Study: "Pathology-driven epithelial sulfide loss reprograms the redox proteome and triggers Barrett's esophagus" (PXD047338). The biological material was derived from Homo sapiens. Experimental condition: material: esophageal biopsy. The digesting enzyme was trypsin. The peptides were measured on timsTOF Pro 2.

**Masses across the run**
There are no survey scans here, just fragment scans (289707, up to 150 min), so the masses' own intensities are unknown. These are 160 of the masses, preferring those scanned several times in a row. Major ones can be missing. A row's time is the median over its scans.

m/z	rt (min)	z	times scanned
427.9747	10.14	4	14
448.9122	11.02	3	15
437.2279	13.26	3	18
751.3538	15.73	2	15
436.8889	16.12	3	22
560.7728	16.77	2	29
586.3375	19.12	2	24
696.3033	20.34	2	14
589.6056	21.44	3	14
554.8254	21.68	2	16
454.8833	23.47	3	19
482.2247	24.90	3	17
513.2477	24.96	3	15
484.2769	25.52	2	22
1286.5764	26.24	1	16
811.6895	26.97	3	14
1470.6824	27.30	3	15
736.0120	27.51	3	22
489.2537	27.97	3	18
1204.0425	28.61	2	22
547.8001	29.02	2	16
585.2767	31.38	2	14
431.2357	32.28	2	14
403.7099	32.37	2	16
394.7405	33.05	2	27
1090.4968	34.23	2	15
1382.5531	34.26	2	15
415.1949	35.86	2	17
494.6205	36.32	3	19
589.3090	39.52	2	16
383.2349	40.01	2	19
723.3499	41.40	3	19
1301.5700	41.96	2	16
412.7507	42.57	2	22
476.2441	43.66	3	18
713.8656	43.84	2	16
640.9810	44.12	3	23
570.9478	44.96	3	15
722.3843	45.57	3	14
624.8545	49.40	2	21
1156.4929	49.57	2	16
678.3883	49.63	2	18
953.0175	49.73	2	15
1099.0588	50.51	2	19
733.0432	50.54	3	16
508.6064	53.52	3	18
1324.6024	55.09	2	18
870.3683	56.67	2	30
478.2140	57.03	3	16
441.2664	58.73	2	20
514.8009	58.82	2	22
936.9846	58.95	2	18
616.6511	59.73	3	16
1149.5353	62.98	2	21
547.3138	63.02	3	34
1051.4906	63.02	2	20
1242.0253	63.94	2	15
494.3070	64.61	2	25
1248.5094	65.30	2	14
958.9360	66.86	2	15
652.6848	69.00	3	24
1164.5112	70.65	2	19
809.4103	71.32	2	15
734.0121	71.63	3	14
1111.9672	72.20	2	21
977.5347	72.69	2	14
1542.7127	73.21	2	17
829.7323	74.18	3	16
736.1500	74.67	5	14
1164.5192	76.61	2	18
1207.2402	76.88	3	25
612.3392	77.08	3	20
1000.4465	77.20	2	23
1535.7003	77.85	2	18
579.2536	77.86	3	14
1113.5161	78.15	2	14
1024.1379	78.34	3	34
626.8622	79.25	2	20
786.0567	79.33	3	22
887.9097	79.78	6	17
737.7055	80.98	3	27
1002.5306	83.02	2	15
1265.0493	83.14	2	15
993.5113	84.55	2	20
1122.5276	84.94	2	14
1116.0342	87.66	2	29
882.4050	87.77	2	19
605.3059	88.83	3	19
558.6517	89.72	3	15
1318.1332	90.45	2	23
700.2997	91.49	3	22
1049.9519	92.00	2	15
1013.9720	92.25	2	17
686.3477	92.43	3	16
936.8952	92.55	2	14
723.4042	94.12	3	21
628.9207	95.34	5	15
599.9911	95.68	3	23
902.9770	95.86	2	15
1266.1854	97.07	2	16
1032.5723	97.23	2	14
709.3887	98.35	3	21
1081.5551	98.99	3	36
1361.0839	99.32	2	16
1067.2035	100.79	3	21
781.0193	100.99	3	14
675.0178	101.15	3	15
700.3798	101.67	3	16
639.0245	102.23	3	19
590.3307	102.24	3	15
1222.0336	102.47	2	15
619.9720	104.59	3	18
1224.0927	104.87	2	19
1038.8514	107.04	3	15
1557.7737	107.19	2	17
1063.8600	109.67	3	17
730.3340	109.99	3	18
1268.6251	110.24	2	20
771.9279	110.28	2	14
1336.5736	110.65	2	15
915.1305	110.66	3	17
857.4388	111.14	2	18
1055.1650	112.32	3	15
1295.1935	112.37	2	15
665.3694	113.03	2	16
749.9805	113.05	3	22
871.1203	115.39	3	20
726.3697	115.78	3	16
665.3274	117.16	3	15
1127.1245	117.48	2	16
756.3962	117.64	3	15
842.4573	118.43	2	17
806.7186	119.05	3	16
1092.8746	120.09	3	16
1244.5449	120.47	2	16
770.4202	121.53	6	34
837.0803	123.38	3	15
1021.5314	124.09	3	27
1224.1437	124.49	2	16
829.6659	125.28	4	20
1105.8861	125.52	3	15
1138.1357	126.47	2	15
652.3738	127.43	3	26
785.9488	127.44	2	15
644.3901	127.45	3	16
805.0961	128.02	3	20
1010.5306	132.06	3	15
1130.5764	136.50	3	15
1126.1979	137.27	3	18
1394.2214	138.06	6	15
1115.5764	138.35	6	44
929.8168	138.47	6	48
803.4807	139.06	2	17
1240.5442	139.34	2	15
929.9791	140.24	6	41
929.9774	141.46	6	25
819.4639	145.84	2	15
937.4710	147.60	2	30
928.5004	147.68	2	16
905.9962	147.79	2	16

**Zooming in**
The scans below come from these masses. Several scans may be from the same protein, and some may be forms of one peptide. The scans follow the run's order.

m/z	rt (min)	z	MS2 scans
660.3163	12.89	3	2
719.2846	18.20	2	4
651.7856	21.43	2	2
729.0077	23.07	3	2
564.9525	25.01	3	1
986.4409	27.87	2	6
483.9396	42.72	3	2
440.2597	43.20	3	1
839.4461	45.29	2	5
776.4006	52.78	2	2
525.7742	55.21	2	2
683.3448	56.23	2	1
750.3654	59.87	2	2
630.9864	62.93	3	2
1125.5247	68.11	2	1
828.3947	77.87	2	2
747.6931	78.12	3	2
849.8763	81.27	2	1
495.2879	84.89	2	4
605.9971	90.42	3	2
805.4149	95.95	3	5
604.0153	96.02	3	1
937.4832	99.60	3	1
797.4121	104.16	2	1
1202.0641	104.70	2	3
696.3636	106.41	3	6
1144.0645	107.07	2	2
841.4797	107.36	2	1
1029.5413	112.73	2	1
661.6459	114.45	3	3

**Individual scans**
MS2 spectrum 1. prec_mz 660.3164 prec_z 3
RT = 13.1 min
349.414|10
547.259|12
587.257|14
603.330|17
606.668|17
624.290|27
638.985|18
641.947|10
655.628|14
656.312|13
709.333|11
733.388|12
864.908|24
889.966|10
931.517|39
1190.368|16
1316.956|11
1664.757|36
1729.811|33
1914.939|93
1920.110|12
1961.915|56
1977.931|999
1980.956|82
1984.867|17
Leading candidate: HLTSRHPEAEM(ox)AQNSVR
Confidence in the match: weak, 60%
Alternatives: something else - weak, 40%
Assigned peaks: 603.330 (y5); 624.290 (y11^2+); 638.985 (p-CH4SO^3+); 864.908 (y15^2+)

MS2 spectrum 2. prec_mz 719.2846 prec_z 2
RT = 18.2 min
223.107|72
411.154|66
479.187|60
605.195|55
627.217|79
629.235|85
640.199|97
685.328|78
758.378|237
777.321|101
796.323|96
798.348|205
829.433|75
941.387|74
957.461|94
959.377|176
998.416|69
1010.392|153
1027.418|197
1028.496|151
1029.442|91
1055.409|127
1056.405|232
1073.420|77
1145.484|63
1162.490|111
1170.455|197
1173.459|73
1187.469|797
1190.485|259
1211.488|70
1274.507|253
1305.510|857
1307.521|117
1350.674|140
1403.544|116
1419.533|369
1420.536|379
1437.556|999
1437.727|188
Leading candidate: YSGGNYRDNYDN
Confidence in the match: very strong, 99%
Assigned peaks: 223.107 (a2); 411.154 (y3); 479.187 (b5); 629.235 (y11-NH3^2+); 796.323 (y6); 798.348 (b7); 941.387 (y7-H2O); 959.377 (y7); 1010.392 (b9-NH3); 1027.418 (b9); 1055.409 (y8-H2O); 1056.405 (y8-NH3); 1073.420 (y8); 1162.490 (a10); 1170.455 (y10-NH3); 1173.459 (b10-NH3); 1187.469 (y10); 1190.485 (b10); 1274.507 (y11); 1305.510 (b11); 1437.556 (p)

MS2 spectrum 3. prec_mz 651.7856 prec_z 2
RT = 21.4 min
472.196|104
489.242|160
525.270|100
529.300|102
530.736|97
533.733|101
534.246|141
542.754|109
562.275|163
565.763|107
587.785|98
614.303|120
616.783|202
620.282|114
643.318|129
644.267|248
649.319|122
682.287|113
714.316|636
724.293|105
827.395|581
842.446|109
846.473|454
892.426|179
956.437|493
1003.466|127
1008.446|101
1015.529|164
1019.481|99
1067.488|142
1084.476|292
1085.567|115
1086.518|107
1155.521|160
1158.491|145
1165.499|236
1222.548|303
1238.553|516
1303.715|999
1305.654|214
Leading candidate: M(ox)AQELYM(ox)EQK
Confidence in the match: very strong, 99%
Assigned peaks: 534.246 (y8-NH3^2+); 542.754 (y8^2+); 714.316 (y5); 827.395 (y6); 956.437 (y7); 1067.488 (y8-NH3); 1155.521 (y9)

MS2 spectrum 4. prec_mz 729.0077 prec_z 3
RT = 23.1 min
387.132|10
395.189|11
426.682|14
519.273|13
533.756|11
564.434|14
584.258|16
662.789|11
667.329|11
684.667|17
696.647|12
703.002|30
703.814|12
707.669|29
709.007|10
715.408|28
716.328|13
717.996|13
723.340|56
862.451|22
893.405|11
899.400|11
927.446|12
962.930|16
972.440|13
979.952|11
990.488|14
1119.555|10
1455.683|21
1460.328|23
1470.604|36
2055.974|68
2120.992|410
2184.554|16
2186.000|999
Leading candidate: GRM(diox)SMKEVDEQM(ox)LNVQNK
Confidence in the match: very weak, 20%
Alternatives: GRMSM(diox)KEVDEQM(ox)LNVQNK - very weak, 15%; something else - moderate, 65%
The fragments leave the site open.
Assigned peaks, assuming the first: 426.682 (b7^2+); 667.329 (y11^2+); 715.408 (y6); 723.340 (b6); 862.451 (y7); 962.930 (b16^2+); 990.488 (y8); 1119.555 (y9); 1470.604 (b12)

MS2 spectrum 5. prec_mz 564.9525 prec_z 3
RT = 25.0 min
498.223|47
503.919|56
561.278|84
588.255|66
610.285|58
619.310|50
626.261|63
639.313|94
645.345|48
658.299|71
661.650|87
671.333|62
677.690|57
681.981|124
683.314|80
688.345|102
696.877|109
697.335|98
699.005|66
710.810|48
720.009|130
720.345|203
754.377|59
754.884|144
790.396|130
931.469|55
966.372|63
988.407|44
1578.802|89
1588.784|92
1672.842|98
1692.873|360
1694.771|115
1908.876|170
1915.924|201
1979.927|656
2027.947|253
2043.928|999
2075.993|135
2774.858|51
Leading candidate: NADGYKLDKQHTFR
Confidence in the match: strong, 90%
Assigned peaks: 671.333 (y5-NH3); 688.345 (y5); 696.877 (y11^2+); 754.377 (y12^2+); 931.469 (y7); 1578.802 (y13)

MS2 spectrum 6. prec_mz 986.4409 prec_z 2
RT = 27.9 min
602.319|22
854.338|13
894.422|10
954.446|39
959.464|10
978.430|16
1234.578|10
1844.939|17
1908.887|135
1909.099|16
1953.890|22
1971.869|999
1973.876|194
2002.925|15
Leading candidate: M(diox)SMKEVDEQM(ox)LNVQNK
Confidence in the match: very weak, 25%
Alternatives: MSM(diox)KEVDEQM(ox)LNVQNK - very weak, 15%; something else - weak, 60%
The fragments leave the site open.
Assigned peaks, assuming the first: 602.319 (y5); 954.446 (p-CH4SO^2+); 1234.578 (y10)

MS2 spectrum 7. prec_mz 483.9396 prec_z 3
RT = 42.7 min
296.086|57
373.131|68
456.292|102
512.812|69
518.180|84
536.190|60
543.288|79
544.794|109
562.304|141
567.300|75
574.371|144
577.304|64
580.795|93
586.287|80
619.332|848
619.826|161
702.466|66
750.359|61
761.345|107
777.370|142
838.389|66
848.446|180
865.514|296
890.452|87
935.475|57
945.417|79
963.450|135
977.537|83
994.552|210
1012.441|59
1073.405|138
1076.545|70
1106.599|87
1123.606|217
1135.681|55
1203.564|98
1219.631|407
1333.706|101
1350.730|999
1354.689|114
Leading candidate: VINEEYKIWKK
Confidence in the match: very strong, 99%
Assigned peaks: 373.131 (NEE internal); 562.304 (y8^2+); 574.371 (y4); 619.332 (y9^2+); 702.466 (y5); 865.514 (y6); 977.537 (y7-NH3); 994.552 (y7); 1106.599 (y8-NH3); 1123.606 (y8); 1219.631 (y9-H2O); 1333.706 (y10-NH3); 1350.730 (y10)

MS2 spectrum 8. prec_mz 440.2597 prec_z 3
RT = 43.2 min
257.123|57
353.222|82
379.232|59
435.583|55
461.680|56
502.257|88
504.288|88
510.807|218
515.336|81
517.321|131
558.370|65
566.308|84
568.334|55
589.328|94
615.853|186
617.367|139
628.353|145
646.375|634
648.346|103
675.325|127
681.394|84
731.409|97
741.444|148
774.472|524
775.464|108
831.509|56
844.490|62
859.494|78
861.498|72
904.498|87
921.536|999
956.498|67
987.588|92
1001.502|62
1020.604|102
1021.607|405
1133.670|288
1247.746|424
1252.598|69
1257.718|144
Leading candidate: ANLVFKEIEKK
Confidence in the match: very strong, 99%
Assigned peaks: 510.807 (y8^2+); 615.853 (y10-NH3^2+); 646.375 (y5); 774.472 (y6); 921.536 (y7); 1020.604 (y8); 1247.746 (y10)

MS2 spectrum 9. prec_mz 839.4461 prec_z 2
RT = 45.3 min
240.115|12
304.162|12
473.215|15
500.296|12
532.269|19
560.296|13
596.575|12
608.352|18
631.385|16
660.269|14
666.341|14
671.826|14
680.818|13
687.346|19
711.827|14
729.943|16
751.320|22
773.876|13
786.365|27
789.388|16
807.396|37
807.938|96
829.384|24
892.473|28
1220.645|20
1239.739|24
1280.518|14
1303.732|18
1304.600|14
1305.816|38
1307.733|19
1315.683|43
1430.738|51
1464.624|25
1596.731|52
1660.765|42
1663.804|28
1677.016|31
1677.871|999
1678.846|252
Leading candidate: AGM(ox)VPSKVPTSM(ox)VLTK
Confidence in the match: moderate, 65%
Alternatives: TRLSMASRMLINER - very weak, 5%; something else - very weak, 30%
The evidence is split between these peptides.
Assigned peaks, assuming the first: 687.346 (b7); 892.473 (y8); 1239.739 (y12-CH4SO); 1303.732 (y12); 1430.738 (b14)

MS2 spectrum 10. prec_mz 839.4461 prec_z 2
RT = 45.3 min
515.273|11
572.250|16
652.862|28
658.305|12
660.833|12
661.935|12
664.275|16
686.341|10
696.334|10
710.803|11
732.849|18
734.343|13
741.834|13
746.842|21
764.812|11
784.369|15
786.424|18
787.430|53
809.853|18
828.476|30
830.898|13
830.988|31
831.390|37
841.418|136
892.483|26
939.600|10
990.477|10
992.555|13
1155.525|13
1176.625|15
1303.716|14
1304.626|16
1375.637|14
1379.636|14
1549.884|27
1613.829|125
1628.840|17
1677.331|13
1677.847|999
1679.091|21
Leading candidate: AGM(ox)VPSKVPTSM(ox)VLTK
Confidence in the match: weak, 60%
Alternatives: something else - weak, 40%
Assigned peaks: 786.424 (b8); 892.483 (y8); 1303.716 (y12)

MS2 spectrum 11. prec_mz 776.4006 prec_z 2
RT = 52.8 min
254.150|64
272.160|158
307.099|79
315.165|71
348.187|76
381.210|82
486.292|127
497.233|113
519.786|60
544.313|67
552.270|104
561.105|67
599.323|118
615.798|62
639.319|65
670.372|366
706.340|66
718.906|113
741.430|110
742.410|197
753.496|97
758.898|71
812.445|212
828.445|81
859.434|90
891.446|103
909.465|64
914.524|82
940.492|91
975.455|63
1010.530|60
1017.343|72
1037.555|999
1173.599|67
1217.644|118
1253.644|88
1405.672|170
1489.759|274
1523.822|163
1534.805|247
Leading candidate: (ac)-SAVSQPQAAPSPLEK
Confidence in the match: strong, 90%
Assigned peaks: 272.160 (a3); 315.165 (VSQ internal); 486.292 (y4); 497.233 (b5-H2O); 552.270 (PQAAPS internal); 670.372 (y6); 812.445 (y8); 940.492 (y9); 1037.555 (y10); 1405.672 (b14)

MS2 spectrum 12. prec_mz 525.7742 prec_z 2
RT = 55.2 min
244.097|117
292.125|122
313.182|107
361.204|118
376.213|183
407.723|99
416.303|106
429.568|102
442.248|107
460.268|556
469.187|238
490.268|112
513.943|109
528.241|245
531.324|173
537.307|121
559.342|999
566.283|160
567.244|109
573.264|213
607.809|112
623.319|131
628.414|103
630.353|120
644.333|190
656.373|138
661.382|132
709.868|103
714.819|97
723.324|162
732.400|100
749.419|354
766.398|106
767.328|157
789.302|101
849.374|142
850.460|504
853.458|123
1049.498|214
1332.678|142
Leading candidate: EATW(kyn)VVDVK
Confidence in the match: strong, 90%
Assigned peaks: 361.204 (y3); 460.268 (y4); 559.342 (y5); 573.264 (b5-H2O); 732.400 (y6-NH3); 749.419 (y6); 850.460 (y7)

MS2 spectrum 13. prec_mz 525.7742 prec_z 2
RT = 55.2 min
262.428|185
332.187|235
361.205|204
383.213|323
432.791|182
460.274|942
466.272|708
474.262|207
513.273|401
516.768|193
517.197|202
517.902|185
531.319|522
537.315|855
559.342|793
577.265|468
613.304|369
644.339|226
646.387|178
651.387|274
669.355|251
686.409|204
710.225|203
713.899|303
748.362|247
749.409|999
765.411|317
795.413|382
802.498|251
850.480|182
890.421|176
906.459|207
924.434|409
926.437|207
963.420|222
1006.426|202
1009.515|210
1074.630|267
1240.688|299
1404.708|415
The same precursor as scan 12 and at about the same time. The peaks in common include scan 12's y3, y4, y5 and y6.
Leading candidate: EATW(kyn)VVDVK
Confidence in the match: strong, 90%
Assigned peaks: 361.205 (y3); 460.274 (y4); 516.768 (p-H2O^2+); 559.342 (y5); 749.409 (y6)

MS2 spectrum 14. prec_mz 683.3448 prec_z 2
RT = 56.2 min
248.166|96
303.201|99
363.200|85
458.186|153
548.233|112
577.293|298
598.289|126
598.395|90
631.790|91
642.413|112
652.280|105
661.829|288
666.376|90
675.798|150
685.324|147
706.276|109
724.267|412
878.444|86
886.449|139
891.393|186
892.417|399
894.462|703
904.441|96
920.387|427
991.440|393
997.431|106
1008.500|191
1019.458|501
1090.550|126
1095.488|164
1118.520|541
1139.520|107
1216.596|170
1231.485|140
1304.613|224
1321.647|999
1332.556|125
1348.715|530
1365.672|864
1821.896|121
Leading candidate: LLNDEDPVVVTK, carrying an aluminium ion in place of three protons (+23.958 Da) at an undetermined site
Confidence in the match: weak, 40%
Alternatives: something else - weak, 60%
Assigned peaks: 642.413 (y6); 724.267 (b6); 920.387 (b8); 1019.458 (b9); 1118.520 (b10); 1365.672 (p)

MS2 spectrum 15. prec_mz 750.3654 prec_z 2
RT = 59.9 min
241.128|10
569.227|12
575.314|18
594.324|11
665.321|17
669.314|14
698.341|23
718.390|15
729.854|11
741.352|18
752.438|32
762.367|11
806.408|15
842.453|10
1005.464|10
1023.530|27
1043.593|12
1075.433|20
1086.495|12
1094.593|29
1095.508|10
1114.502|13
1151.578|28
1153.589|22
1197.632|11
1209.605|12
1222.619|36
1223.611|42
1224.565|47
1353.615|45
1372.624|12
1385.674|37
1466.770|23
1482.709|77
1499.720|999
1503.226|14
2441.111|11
Leading candidate: NYAGAYREWLEK
Confidence in the match: very strong, 99%
Assigned peaks: 575.314 (y4); 741.352 (p-H2O^2+); 842.453 (y6-H2O); 1023.530 (y7); 1151.578 (y9); 1222.619 (y10); 1224.565 (b10); 1353.615 (b11); 1385.674 (y11); 1499.720 (p)

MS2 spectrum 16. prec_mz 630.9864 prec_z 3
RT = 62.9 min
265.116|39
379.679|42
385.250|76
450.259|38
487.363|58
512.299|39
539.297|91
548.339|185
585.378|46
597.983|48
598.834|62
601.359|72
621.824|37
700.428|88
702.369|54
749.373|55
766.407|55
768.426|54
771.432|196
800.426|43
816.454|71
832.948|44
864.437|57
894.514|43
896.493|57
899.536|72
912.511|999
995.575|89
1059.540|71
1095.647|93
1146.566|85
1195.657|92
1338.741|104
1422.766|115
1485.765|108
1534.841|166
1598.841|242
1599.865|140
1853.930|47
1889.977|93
Leading candidate: YEIM(ox)DGAPVKGESIPIR
Confidence in the match: very strong, 99%
Assigned peaks: 265.116 (a2); 385.250 (y3); 548.339 (y10^2+); 585.378 (y5); 771.432 (y7); 864.437 (y16^2+); 899.536 (y8); 1095.647 (y10); 1338.741 (y13); 1485.765 (y14); 1598.841 (y15)

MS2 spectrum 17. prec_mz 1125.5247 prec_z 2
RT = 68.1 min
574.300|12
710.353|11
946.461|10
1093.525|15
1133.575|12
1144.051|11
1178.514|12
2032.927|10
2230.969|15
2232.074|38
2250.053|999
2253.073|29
Leading candidate: GATELTHEDYM(ox)EGILEVQAK
Confidence in the match: weak, 60%
Alternatives: something else - weak, 40%
Assigned peaks: 710.353 (b7); 946.461 (y16^2+); 1133.575 (y10); 2032.927 (b18); 2250.053 (p)

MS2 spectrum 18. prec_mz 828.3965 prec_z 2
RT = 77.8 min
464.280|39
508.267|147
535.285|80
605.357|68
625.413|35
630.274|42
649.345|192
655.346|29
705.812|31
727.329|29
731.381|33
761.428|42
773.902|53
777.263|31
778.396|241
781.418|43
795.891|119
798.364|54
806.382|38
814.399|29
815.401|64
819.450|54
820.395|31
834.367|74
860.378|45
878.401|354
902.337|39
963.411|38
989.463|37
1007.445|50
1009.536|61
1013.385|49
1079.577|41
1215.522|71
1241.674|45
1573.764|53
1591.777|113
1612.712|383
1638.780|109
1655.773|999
Leading candidate: AILVDLEP(ox)GTMDSVR, carrying an aluminium ion in place of three protons (+23.958 Da) at an undetermined site
Confidence in the match: very weak, 20%
Alternatives: AILVDLEPGTM(ox)DSVR with an aluminium ion in place of three protons (+23.958 Da); the site is not settled - very weak, 15%; something else - moderate, 65%
The fragments leave the site open.
Assigned peaks, assuming the first: 649.345 (b6); 727.329 (y13-H2O^2+); 778.396 (b7); 860.378 (y8-H2O); 878.401 (y8); 1007.445 (y9)

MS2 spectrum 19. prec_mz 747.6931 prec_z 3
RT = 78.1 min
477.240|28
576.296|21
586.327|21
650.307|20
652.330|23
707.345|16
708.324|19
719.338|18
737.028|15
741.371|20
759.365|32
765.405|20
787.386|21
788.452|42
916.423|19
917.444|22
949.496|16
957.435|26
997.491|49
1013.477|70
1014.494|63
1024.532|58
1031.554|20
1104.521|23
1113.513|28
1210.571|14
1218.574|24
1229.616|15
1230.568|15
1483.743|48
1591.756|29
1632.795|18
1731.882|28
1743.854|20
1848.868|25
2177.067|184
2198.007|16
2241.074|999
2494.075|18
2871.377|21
Leading candidate: SRGFGFITFTNPEHASVAM(ox)R
Confidence in the match: strong, 90%
Assigned peaks: 586.327 (y6-CH4SO); 652.330 (b6); 719.338 (b13-NH3^2+); 765.405 (b7); 787.386 (y7); 916.423 (y8); 1013.477 (y9); 1210.571 (y11-H2O); 1591.756 (b14); 1848.868 (b17); 2241.074 (p)

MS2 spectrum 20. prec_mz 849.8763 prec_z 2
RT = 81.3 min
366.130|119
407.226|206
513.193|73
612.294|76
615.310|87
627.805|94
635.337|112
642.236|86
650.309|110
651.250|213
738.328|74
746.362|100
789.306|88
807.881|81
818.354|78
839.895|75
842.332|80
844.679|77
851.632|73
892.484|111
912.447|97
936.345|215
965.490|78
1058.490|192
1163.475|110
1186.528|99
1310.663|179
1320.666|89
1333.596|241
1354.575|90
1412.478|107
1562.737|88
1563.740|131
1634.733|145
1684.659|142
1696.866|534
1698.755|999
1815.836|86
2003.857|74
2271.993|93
Leading candidate: SYDFEFM(ox)QVEKPY
Confidence in the match: strong, 90%
Assigned peaks: 366.130 (b3); 407.226 (y3); 513.193 (b4); 635.337 (y5); 642.236 (b5); 746.362 (y6-NH3); 789.306 (b6); 936.345 (b7); 1163.475 (b9); 1186.528 (y9); 1333.596 (y10)

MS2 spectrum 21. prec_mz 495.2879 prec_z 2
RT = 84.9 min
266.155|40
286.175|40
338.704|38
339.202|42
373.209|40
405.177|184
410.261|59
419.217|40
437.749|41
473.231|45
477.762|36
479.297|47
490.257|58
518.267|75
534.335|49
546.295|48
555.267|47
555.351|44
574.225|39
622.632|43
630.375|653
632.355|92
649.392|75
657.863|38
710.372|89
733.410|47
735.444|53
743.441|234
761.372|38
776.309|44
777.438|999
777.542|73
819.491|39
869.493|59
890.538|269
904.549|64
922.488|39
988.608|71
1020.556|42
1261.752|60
Leading candidate: unassigned

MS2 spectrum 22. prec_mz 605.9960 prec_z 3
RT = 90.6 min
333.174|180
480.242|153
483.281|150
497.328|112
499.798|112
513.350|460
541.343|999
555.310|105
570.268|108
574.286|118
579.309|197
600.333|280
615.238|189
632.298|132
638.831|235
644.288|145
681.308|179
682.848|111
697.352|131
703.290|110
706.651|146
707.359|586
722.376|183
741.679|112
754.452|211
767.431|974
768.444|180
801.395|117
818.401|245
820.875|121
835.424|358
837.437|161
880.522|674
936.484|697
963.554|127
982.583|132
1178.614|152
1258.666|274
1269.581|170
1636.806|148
Leading candidate: RALTVPELTQQVFDAK
Confidence in the match: very strong, 99%
Assigned peaks: 333.174 (y3); 480.242 (y4); 513.350 (a5); 541.343 (b5); 555.310 (b10^2+); 579.309 (y5); 600.333 (p-NH3^3+); 707.359 (y6); 767.431 (b7); 818.401 (y7-NH3); 835.424 (y7); 880.522 (b8); 936.484 (y8); 963.554 (b9-H2O); 1178.614 (y10)

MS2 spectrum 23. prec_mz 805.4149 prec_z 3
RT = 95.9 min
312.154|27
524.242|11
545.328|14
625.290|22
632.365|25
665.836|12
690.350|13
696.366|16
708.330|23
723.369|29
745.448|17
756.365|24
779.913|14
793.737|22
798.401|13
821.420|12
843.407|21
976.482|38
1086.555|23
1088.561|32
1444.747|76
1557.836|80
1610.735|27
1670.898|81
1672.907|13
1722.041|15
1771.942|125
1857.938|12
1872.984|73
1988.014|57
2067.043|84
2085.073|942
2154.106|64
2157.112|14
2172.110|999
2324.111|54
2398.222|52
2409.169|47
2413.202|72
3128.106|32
Leading candidate: EISPDTTLLDLQNNDISELRK
Confidence in the match: very strong, 99%
Assigned peaks: 312.154 (b3-H2O); 545.328 (y4); 625.290 (b6-H2O); 632.365 (y5); 745.448 (y6); 1086.555 (y19^2+); 1088.561 (y9); 1444.747 (y12); 1557.836 (y13); 1670.898 (y14); 1771.942 (y15); 1872.984 (y16); 1988.014 (y17); 2067.043 (y18-H2O); 2085.073 (y18); 2154.106 (y19-H2O); 2172.110 (y19)

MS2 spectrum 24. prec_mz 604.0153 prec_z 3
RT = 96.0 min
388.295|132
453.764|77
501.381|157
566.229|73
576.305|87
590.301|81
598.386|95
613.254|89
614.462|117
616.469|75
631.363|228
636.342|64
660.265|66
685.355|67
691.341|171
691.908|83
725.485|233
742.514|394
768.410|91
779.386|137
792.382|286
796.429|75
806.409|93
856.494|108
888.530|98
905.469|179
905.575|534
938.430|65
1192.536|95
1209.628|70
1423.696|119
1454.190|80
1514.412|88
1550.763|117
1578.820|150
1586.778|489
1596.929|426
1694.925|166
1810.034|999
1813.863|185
Leading candidate: VNSKFDTIYQILLKK
Confidence in the match: very strong, 99%
Assigned peaks: 388.295 (y3); 501.381 (y4); 576.305 (b5); 614.462 (y5); 691.341 (b6); 725.485 (y6-NH3); 742.514 (y6); 792.382 (b7); 905.469 (b8); 905.575 (y7); 1596.929 (y13); 1810.034 (p)

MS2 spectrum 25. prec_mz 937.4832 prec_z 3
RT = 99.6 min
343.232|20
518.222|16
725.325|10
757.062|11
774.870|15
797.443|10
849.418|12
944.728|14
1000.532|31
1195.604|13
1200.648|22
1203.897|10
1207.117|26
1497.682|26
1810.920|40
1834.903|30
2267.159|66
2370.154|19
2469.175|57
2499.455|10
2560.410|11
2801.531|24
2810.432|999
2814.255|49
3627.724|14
Leading candidate: GGNLRDKLDGNELDLSLSDLNEVPVK
Confidence in the match: weak, 60%
Alternatives: something else - weak, 40%
Assigned peaks: 343.232 (y3); 849.418 (b16^2+); 1000.532 (y9); 1200.648 (y11); 1810.920 (b17); 2810.432 (p)

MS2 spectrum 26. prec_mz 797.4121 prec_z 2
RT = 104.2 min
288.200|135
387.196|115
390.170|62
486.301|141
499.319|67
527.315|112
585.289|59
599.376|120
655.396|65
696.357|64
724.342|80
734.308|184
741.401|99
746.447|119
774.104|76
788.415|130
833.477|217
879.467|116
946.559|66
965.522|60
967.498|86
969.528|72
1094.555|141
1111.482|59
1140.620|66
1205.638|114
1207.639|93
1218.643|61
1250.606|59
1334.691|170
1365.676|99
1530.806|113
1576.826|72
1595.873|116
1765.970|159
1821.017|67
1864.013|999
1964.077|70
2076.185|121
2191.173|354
Leading candidate: M(ox)IENGSLSFLPTLR
Confidence in the match: very strong, 99%
Assigned peaks: 288.200 (y2); 390.170 (b3); 486.301 (y4); 599.376 (y5); 746.447 (y6); 833.477 (y7); 946.559 (y8)

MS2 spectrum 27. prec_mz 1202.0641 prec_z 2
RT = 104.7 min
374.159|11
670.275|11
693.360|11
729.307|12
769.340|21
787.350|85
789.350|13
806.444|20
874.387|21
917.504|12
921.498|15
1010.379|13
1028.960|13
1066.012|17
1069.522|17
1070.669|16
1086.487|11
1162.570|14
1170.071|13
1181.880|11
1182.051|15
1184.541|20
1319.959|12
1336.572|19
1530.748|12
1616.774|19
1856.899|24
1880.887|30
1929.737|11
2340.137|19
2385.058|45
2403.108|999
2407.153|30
Leading candidate: AQSSQDAVSSM(ox)NLFDLGGQYLR
Confidence in the match: weak, 60%
Alternatives: something else - weak, 40%
Assigned peaks: 374.159 (b4); 670.275 (b7-H2O); 693.360 (y6); 769.340 (b8-H2O); 787.350 (b8); 806.444 (y7); 874.387 (b9); 2403.108 (p)

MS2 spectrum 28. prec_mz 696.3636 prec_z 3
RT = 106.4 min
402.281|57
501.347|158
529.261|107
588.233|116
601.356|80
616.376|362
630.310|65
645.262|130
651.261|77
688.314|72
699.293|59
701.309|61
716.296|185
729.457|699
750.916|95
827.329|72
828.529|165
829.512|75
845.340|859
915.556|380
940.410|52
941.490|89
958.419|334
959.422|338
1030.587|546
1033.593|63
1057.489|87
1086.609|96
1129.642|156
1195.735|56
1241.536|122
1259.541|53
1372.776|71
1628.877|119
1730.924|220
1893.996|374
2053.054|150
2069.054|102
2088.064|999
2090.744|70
Leading candidate: GHYTEGAELVDSVLDVVRK
Confidence in the match: very strong, 99%
Assigned peaks: 402.281 (y3); 501.347 (y4); 588.233 (b5); 616.376 (y5); 645.262 (b6); 716.296 (b7); 729.457 (y6); 827.329 (b8-H2O); 828.529 (y7); 845.340 (b8); 915.556 (y8); 940.410 (b9-H2O); 958.419 (b9); 959.422 (b9 isotope); 1030.587 (y9); 1057.489 (b10); 1129.642 (y10); 1241.536 (b12-H2O); 1259.541 (b12); 1628.877 (y15)

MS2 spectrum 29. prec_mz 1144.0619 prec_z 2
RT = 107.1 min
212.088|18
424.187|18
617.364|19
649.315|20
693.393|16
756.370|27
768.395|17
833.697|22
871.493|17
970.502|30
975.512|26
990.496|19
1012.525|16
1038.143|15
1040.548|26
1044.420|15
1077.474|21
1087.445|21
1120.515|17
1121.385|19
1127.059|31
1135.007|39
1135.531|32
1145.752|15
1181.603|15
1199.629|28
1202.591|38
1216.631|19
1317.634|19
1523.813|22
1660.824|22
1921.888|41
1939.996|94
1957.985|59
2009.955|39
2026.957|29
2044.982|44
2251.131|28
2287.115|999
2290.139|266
Leading candidate: EISPDTTLLDLQN(deam)NDISELR
Confidence in the match: very weak, 30%
Alternatives: EISPDTTLLDLQNN(deam)DISELR - very weak, 25%; EISPDTTLLDLQ(deam)NNDISELR - very weak, 5%; something else - weak, 40%
The fragments leave the site open.
Assigned peaks, assuming the first: 617.364 (y5); 970.502 (b9); 1202.591 (y10); 1317.634 (y11); 1939.996 (y17-H2O); 1957.985 (y17); 2026.957 (y18-H2O); 2044.982 (y18); 2287.115 (p)

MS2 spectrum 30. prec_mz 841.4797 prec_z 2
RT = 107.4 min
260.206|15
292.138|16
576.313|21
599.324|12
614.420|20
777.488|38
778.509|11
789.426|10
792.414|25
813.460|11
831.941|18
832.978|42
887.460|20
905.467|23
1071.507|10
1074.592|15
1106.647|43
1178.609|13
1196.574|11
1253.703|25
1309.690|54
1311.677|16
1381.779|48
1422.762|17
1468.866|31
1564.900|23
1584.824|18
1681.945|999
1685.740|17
Against scan 24, this peptide measures about 128.08 Da lighter. Shared peaks include that scan's b5 and b8. Shifted by that mass: that scan's y6 to 614.420 (y5 here), y7 to 777.488 (y6 here), y13 to 1468.866 (y12 here).
Leading candidate: VNSKFDTIYQILLK
Confidence in the match: very strong, 99%
Assigned peaks: 576.313 (b5); 614.420 (y5); 777.488 (y6); 832.978 (p-NH3^2+); 887.460 (b8-H2O); 905.467 (b8); 1106.647 (y9); 1196.574 (b10); 1253.703 (y10); 1309.690 (b11); 1422.762 (b12); 1468.866 (y12); 1564.900 (y13-H2O); 1681.945 (p)

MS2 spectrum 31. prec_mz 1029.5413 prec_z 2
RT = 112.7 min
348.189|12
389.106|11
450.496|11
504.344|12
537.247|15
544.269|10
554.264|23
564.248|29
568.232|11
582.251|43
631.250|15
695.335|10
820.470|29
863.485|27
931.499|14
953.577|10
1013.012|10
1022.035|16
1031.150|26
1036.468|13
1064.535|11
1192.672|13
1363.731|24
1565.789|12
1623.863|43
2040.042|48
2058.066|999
Leading candidate: M(diox)AVTFIGNSTAIQELFKR
Confidence in the match: weak, 40%
Alternatives: something else - weak, 60%
Assigned peaks: 554.264 (a5); 564.248 (b5-H2O); 582.251 (b5); 695.335 (b6); 820.470 (y6); 1036.468 (b10-H2O); 1192.672 (y10); 1363.731 (y12); 1623.863 (y14); 2058.066 (p)

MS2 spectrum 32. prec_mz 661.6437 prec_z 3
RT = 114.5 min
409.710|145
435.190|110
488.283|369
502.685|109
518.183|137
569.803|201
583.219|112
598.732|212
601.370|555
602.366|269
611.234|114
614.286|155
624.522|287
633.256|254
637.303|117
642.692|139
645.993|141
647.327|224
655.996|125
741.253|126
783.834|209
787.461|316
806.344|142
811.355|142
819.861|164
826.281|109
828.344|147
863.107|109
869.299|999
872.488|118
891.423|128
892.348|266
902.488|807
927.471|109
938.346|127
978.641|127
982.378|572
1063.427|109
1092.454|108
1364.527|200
Leading candidate: GHYTEGAELVDSVLDVVR plus an aluminium ion in place of three protons (+23.958 Da), site not determined
Confidence in the match: weak, 40%
Alternatives: something else - weak, 60%
Assigned peaks: 488.283 (y4); 598.732 (b11^2+); 601.370 (y5); 633.256 (b12-H2O^2+); 787.461 (y7); 869.299 (b8); 902.488 (y8); 982.378 (b9); 1063.427 (b10-H2O)

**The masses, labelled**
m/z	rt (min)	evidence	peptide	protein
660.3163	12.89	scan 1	HLTSRHPEAEM(ox)AQNSVR (uncertain)	JUP, if the peptide is right
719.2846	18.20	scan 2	YSGGNYRDNYDN	RBM3
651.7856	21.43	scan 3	M(ox)AQELYM(ox)EQK	EIF3B
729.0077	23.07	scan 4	GRM(diox)SMKEVDEQM(ox)LNVQNK (only a guess)	TUBB (or a close relative), if the peptide is right
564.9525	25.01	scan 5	NADGYKLDKQHTFR	EIF3B
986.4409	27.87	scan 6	M(diox)SMKEVDEQM(ox)LNVQNK (only a guess)	TUBB (or a close relative), if the peptide is right
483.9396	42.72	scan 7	VINEEYKIWKK	RBBP7 (or a close relative)
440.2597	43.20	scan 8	ANLVFKEIEKK	SCP2
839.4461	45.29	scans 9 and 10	AGM(ox)VPSKVPTSM(ox)VLTK (uncertain)	MAVS, if the peptide is right
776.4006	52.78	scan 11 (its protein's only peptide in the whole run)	(ac)-SAVSQPQAAPSPLEK	ABLIM2 (rests on one peptide)
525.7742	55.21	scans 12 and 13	EATW(kyn)VVDVK	SCP2
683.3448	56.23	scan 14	LLNDEDPVVVTK, carrying an aluminium ion in place of three protons (+23.958 Da) at an undetermined site (only a guess)	JUP, if the peptide is right
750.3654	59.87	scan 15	NYAGAYREWLEK	TSTD1
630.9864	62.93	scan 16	YEIM(ox)DGAPVKGESIPIR	VPS26A
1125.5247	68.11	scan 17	GATELTHEDYM(ox)EGILEVQAK (uncertain)	PSMC3, if the peptide is right
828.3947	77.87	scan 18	AILVDLEP(ox)GTMDSVR with an aluminium ion in place of three protons (+23.958 Da) (unlocalised) (only a guess)	TUBB (or a close relative), if the peptide is right
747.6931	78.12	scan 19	SRGFGFITFTNPEHASVAM(ox)R	RBM3
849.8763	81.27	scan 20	SYDFEFM(ox)QVEKPY	VPS26A
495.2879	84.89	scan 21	unlabelled	-
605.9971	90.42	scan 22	RALTVPELTQQVFDAK	TUBB
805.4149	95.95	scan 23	EISPDTTLLDLQNNDISELRK	BGN
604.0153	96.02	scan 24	VNSKFDTIYQILLKK	TRIM25
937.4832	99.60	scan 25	GGNLRDKLDGNELDLSLSDLNEVPVK (uncertain)	LRRC59, if the peptide is right
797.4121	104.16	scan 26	M(ox)IENGSLSFLPTLR	BGN
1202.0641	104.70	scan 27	AQSSQDAVSSM(ox)NLFDLGGQYLR (uncertain)	PUF60, if the peptide is right
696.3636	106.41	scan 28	GHYTEGAELVDSVLDVVRK	TUBB (or a close relative)
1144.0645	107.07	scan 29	EISPDTTLLDLQN(deam)NDISELR (only a guess)	BGN, if the peptide is right
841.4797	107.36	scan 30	VNSKFDTIYQILLK	TRIM25
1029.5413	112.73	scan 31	M(diox)AVTFIGNSTAIQELFKR (only a guess)	TUBB, if the peptide is right
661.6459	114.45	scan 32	GHYTEGAELVDSVLDVVR with an aluminium ion in place of three protons (+23.958 Da); the site is not settled (only a guess)	TUBB (or a close relative), if the peptide is right

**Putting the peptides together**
- Scans 2 and 19: 2 peptides of RNA-binding protein 3 (RBM3, P98179). These scans cover residues 46-65 and 146-157 of its 157 residues.
- Scans 3 and 5: 2 peptides of Eukaryotic translation initiation factor 3 subunit B (EIF3B, P55884). These scans cover residues 249-262 and 763-772 of its 814 residues.
- Scans 8, 12 and 13: 2 peptides of Sterol carrier protein 2 (SCP2, P22307). These scans cover residues 433-443 and 471-479 of its 547 residues.
- Scans 16 and 20: 2 peptides of Vacuolar protein sorting-associated protein 26A (VPS26A, O75436). These scans cover residues 106-118 and 233-249 of its 327 residues.
- Scans 22 and 28: 2 peptides of Tubulin beta chain (TUBB, P07437). These scans cover residues 104-122 and 282-297 of its 444 residues. 1 of the peptides could also come from a close relative. Scans 4, 6, 18, 31 and 32 may belong here too.
- Scans 23 and 26: 2 peptides of Biglycan (BGN, P21810). These scans cover residues 87-107 and 267-280 of its 368 residues. Scan 29 may belong here too.
- Scans 24 and 30: 2 peptides of E3 ubiquitin/ISG15 ligase TRIM25 (TRIM25, Q14258). These scans cover residues 270-284 of its 630 residues.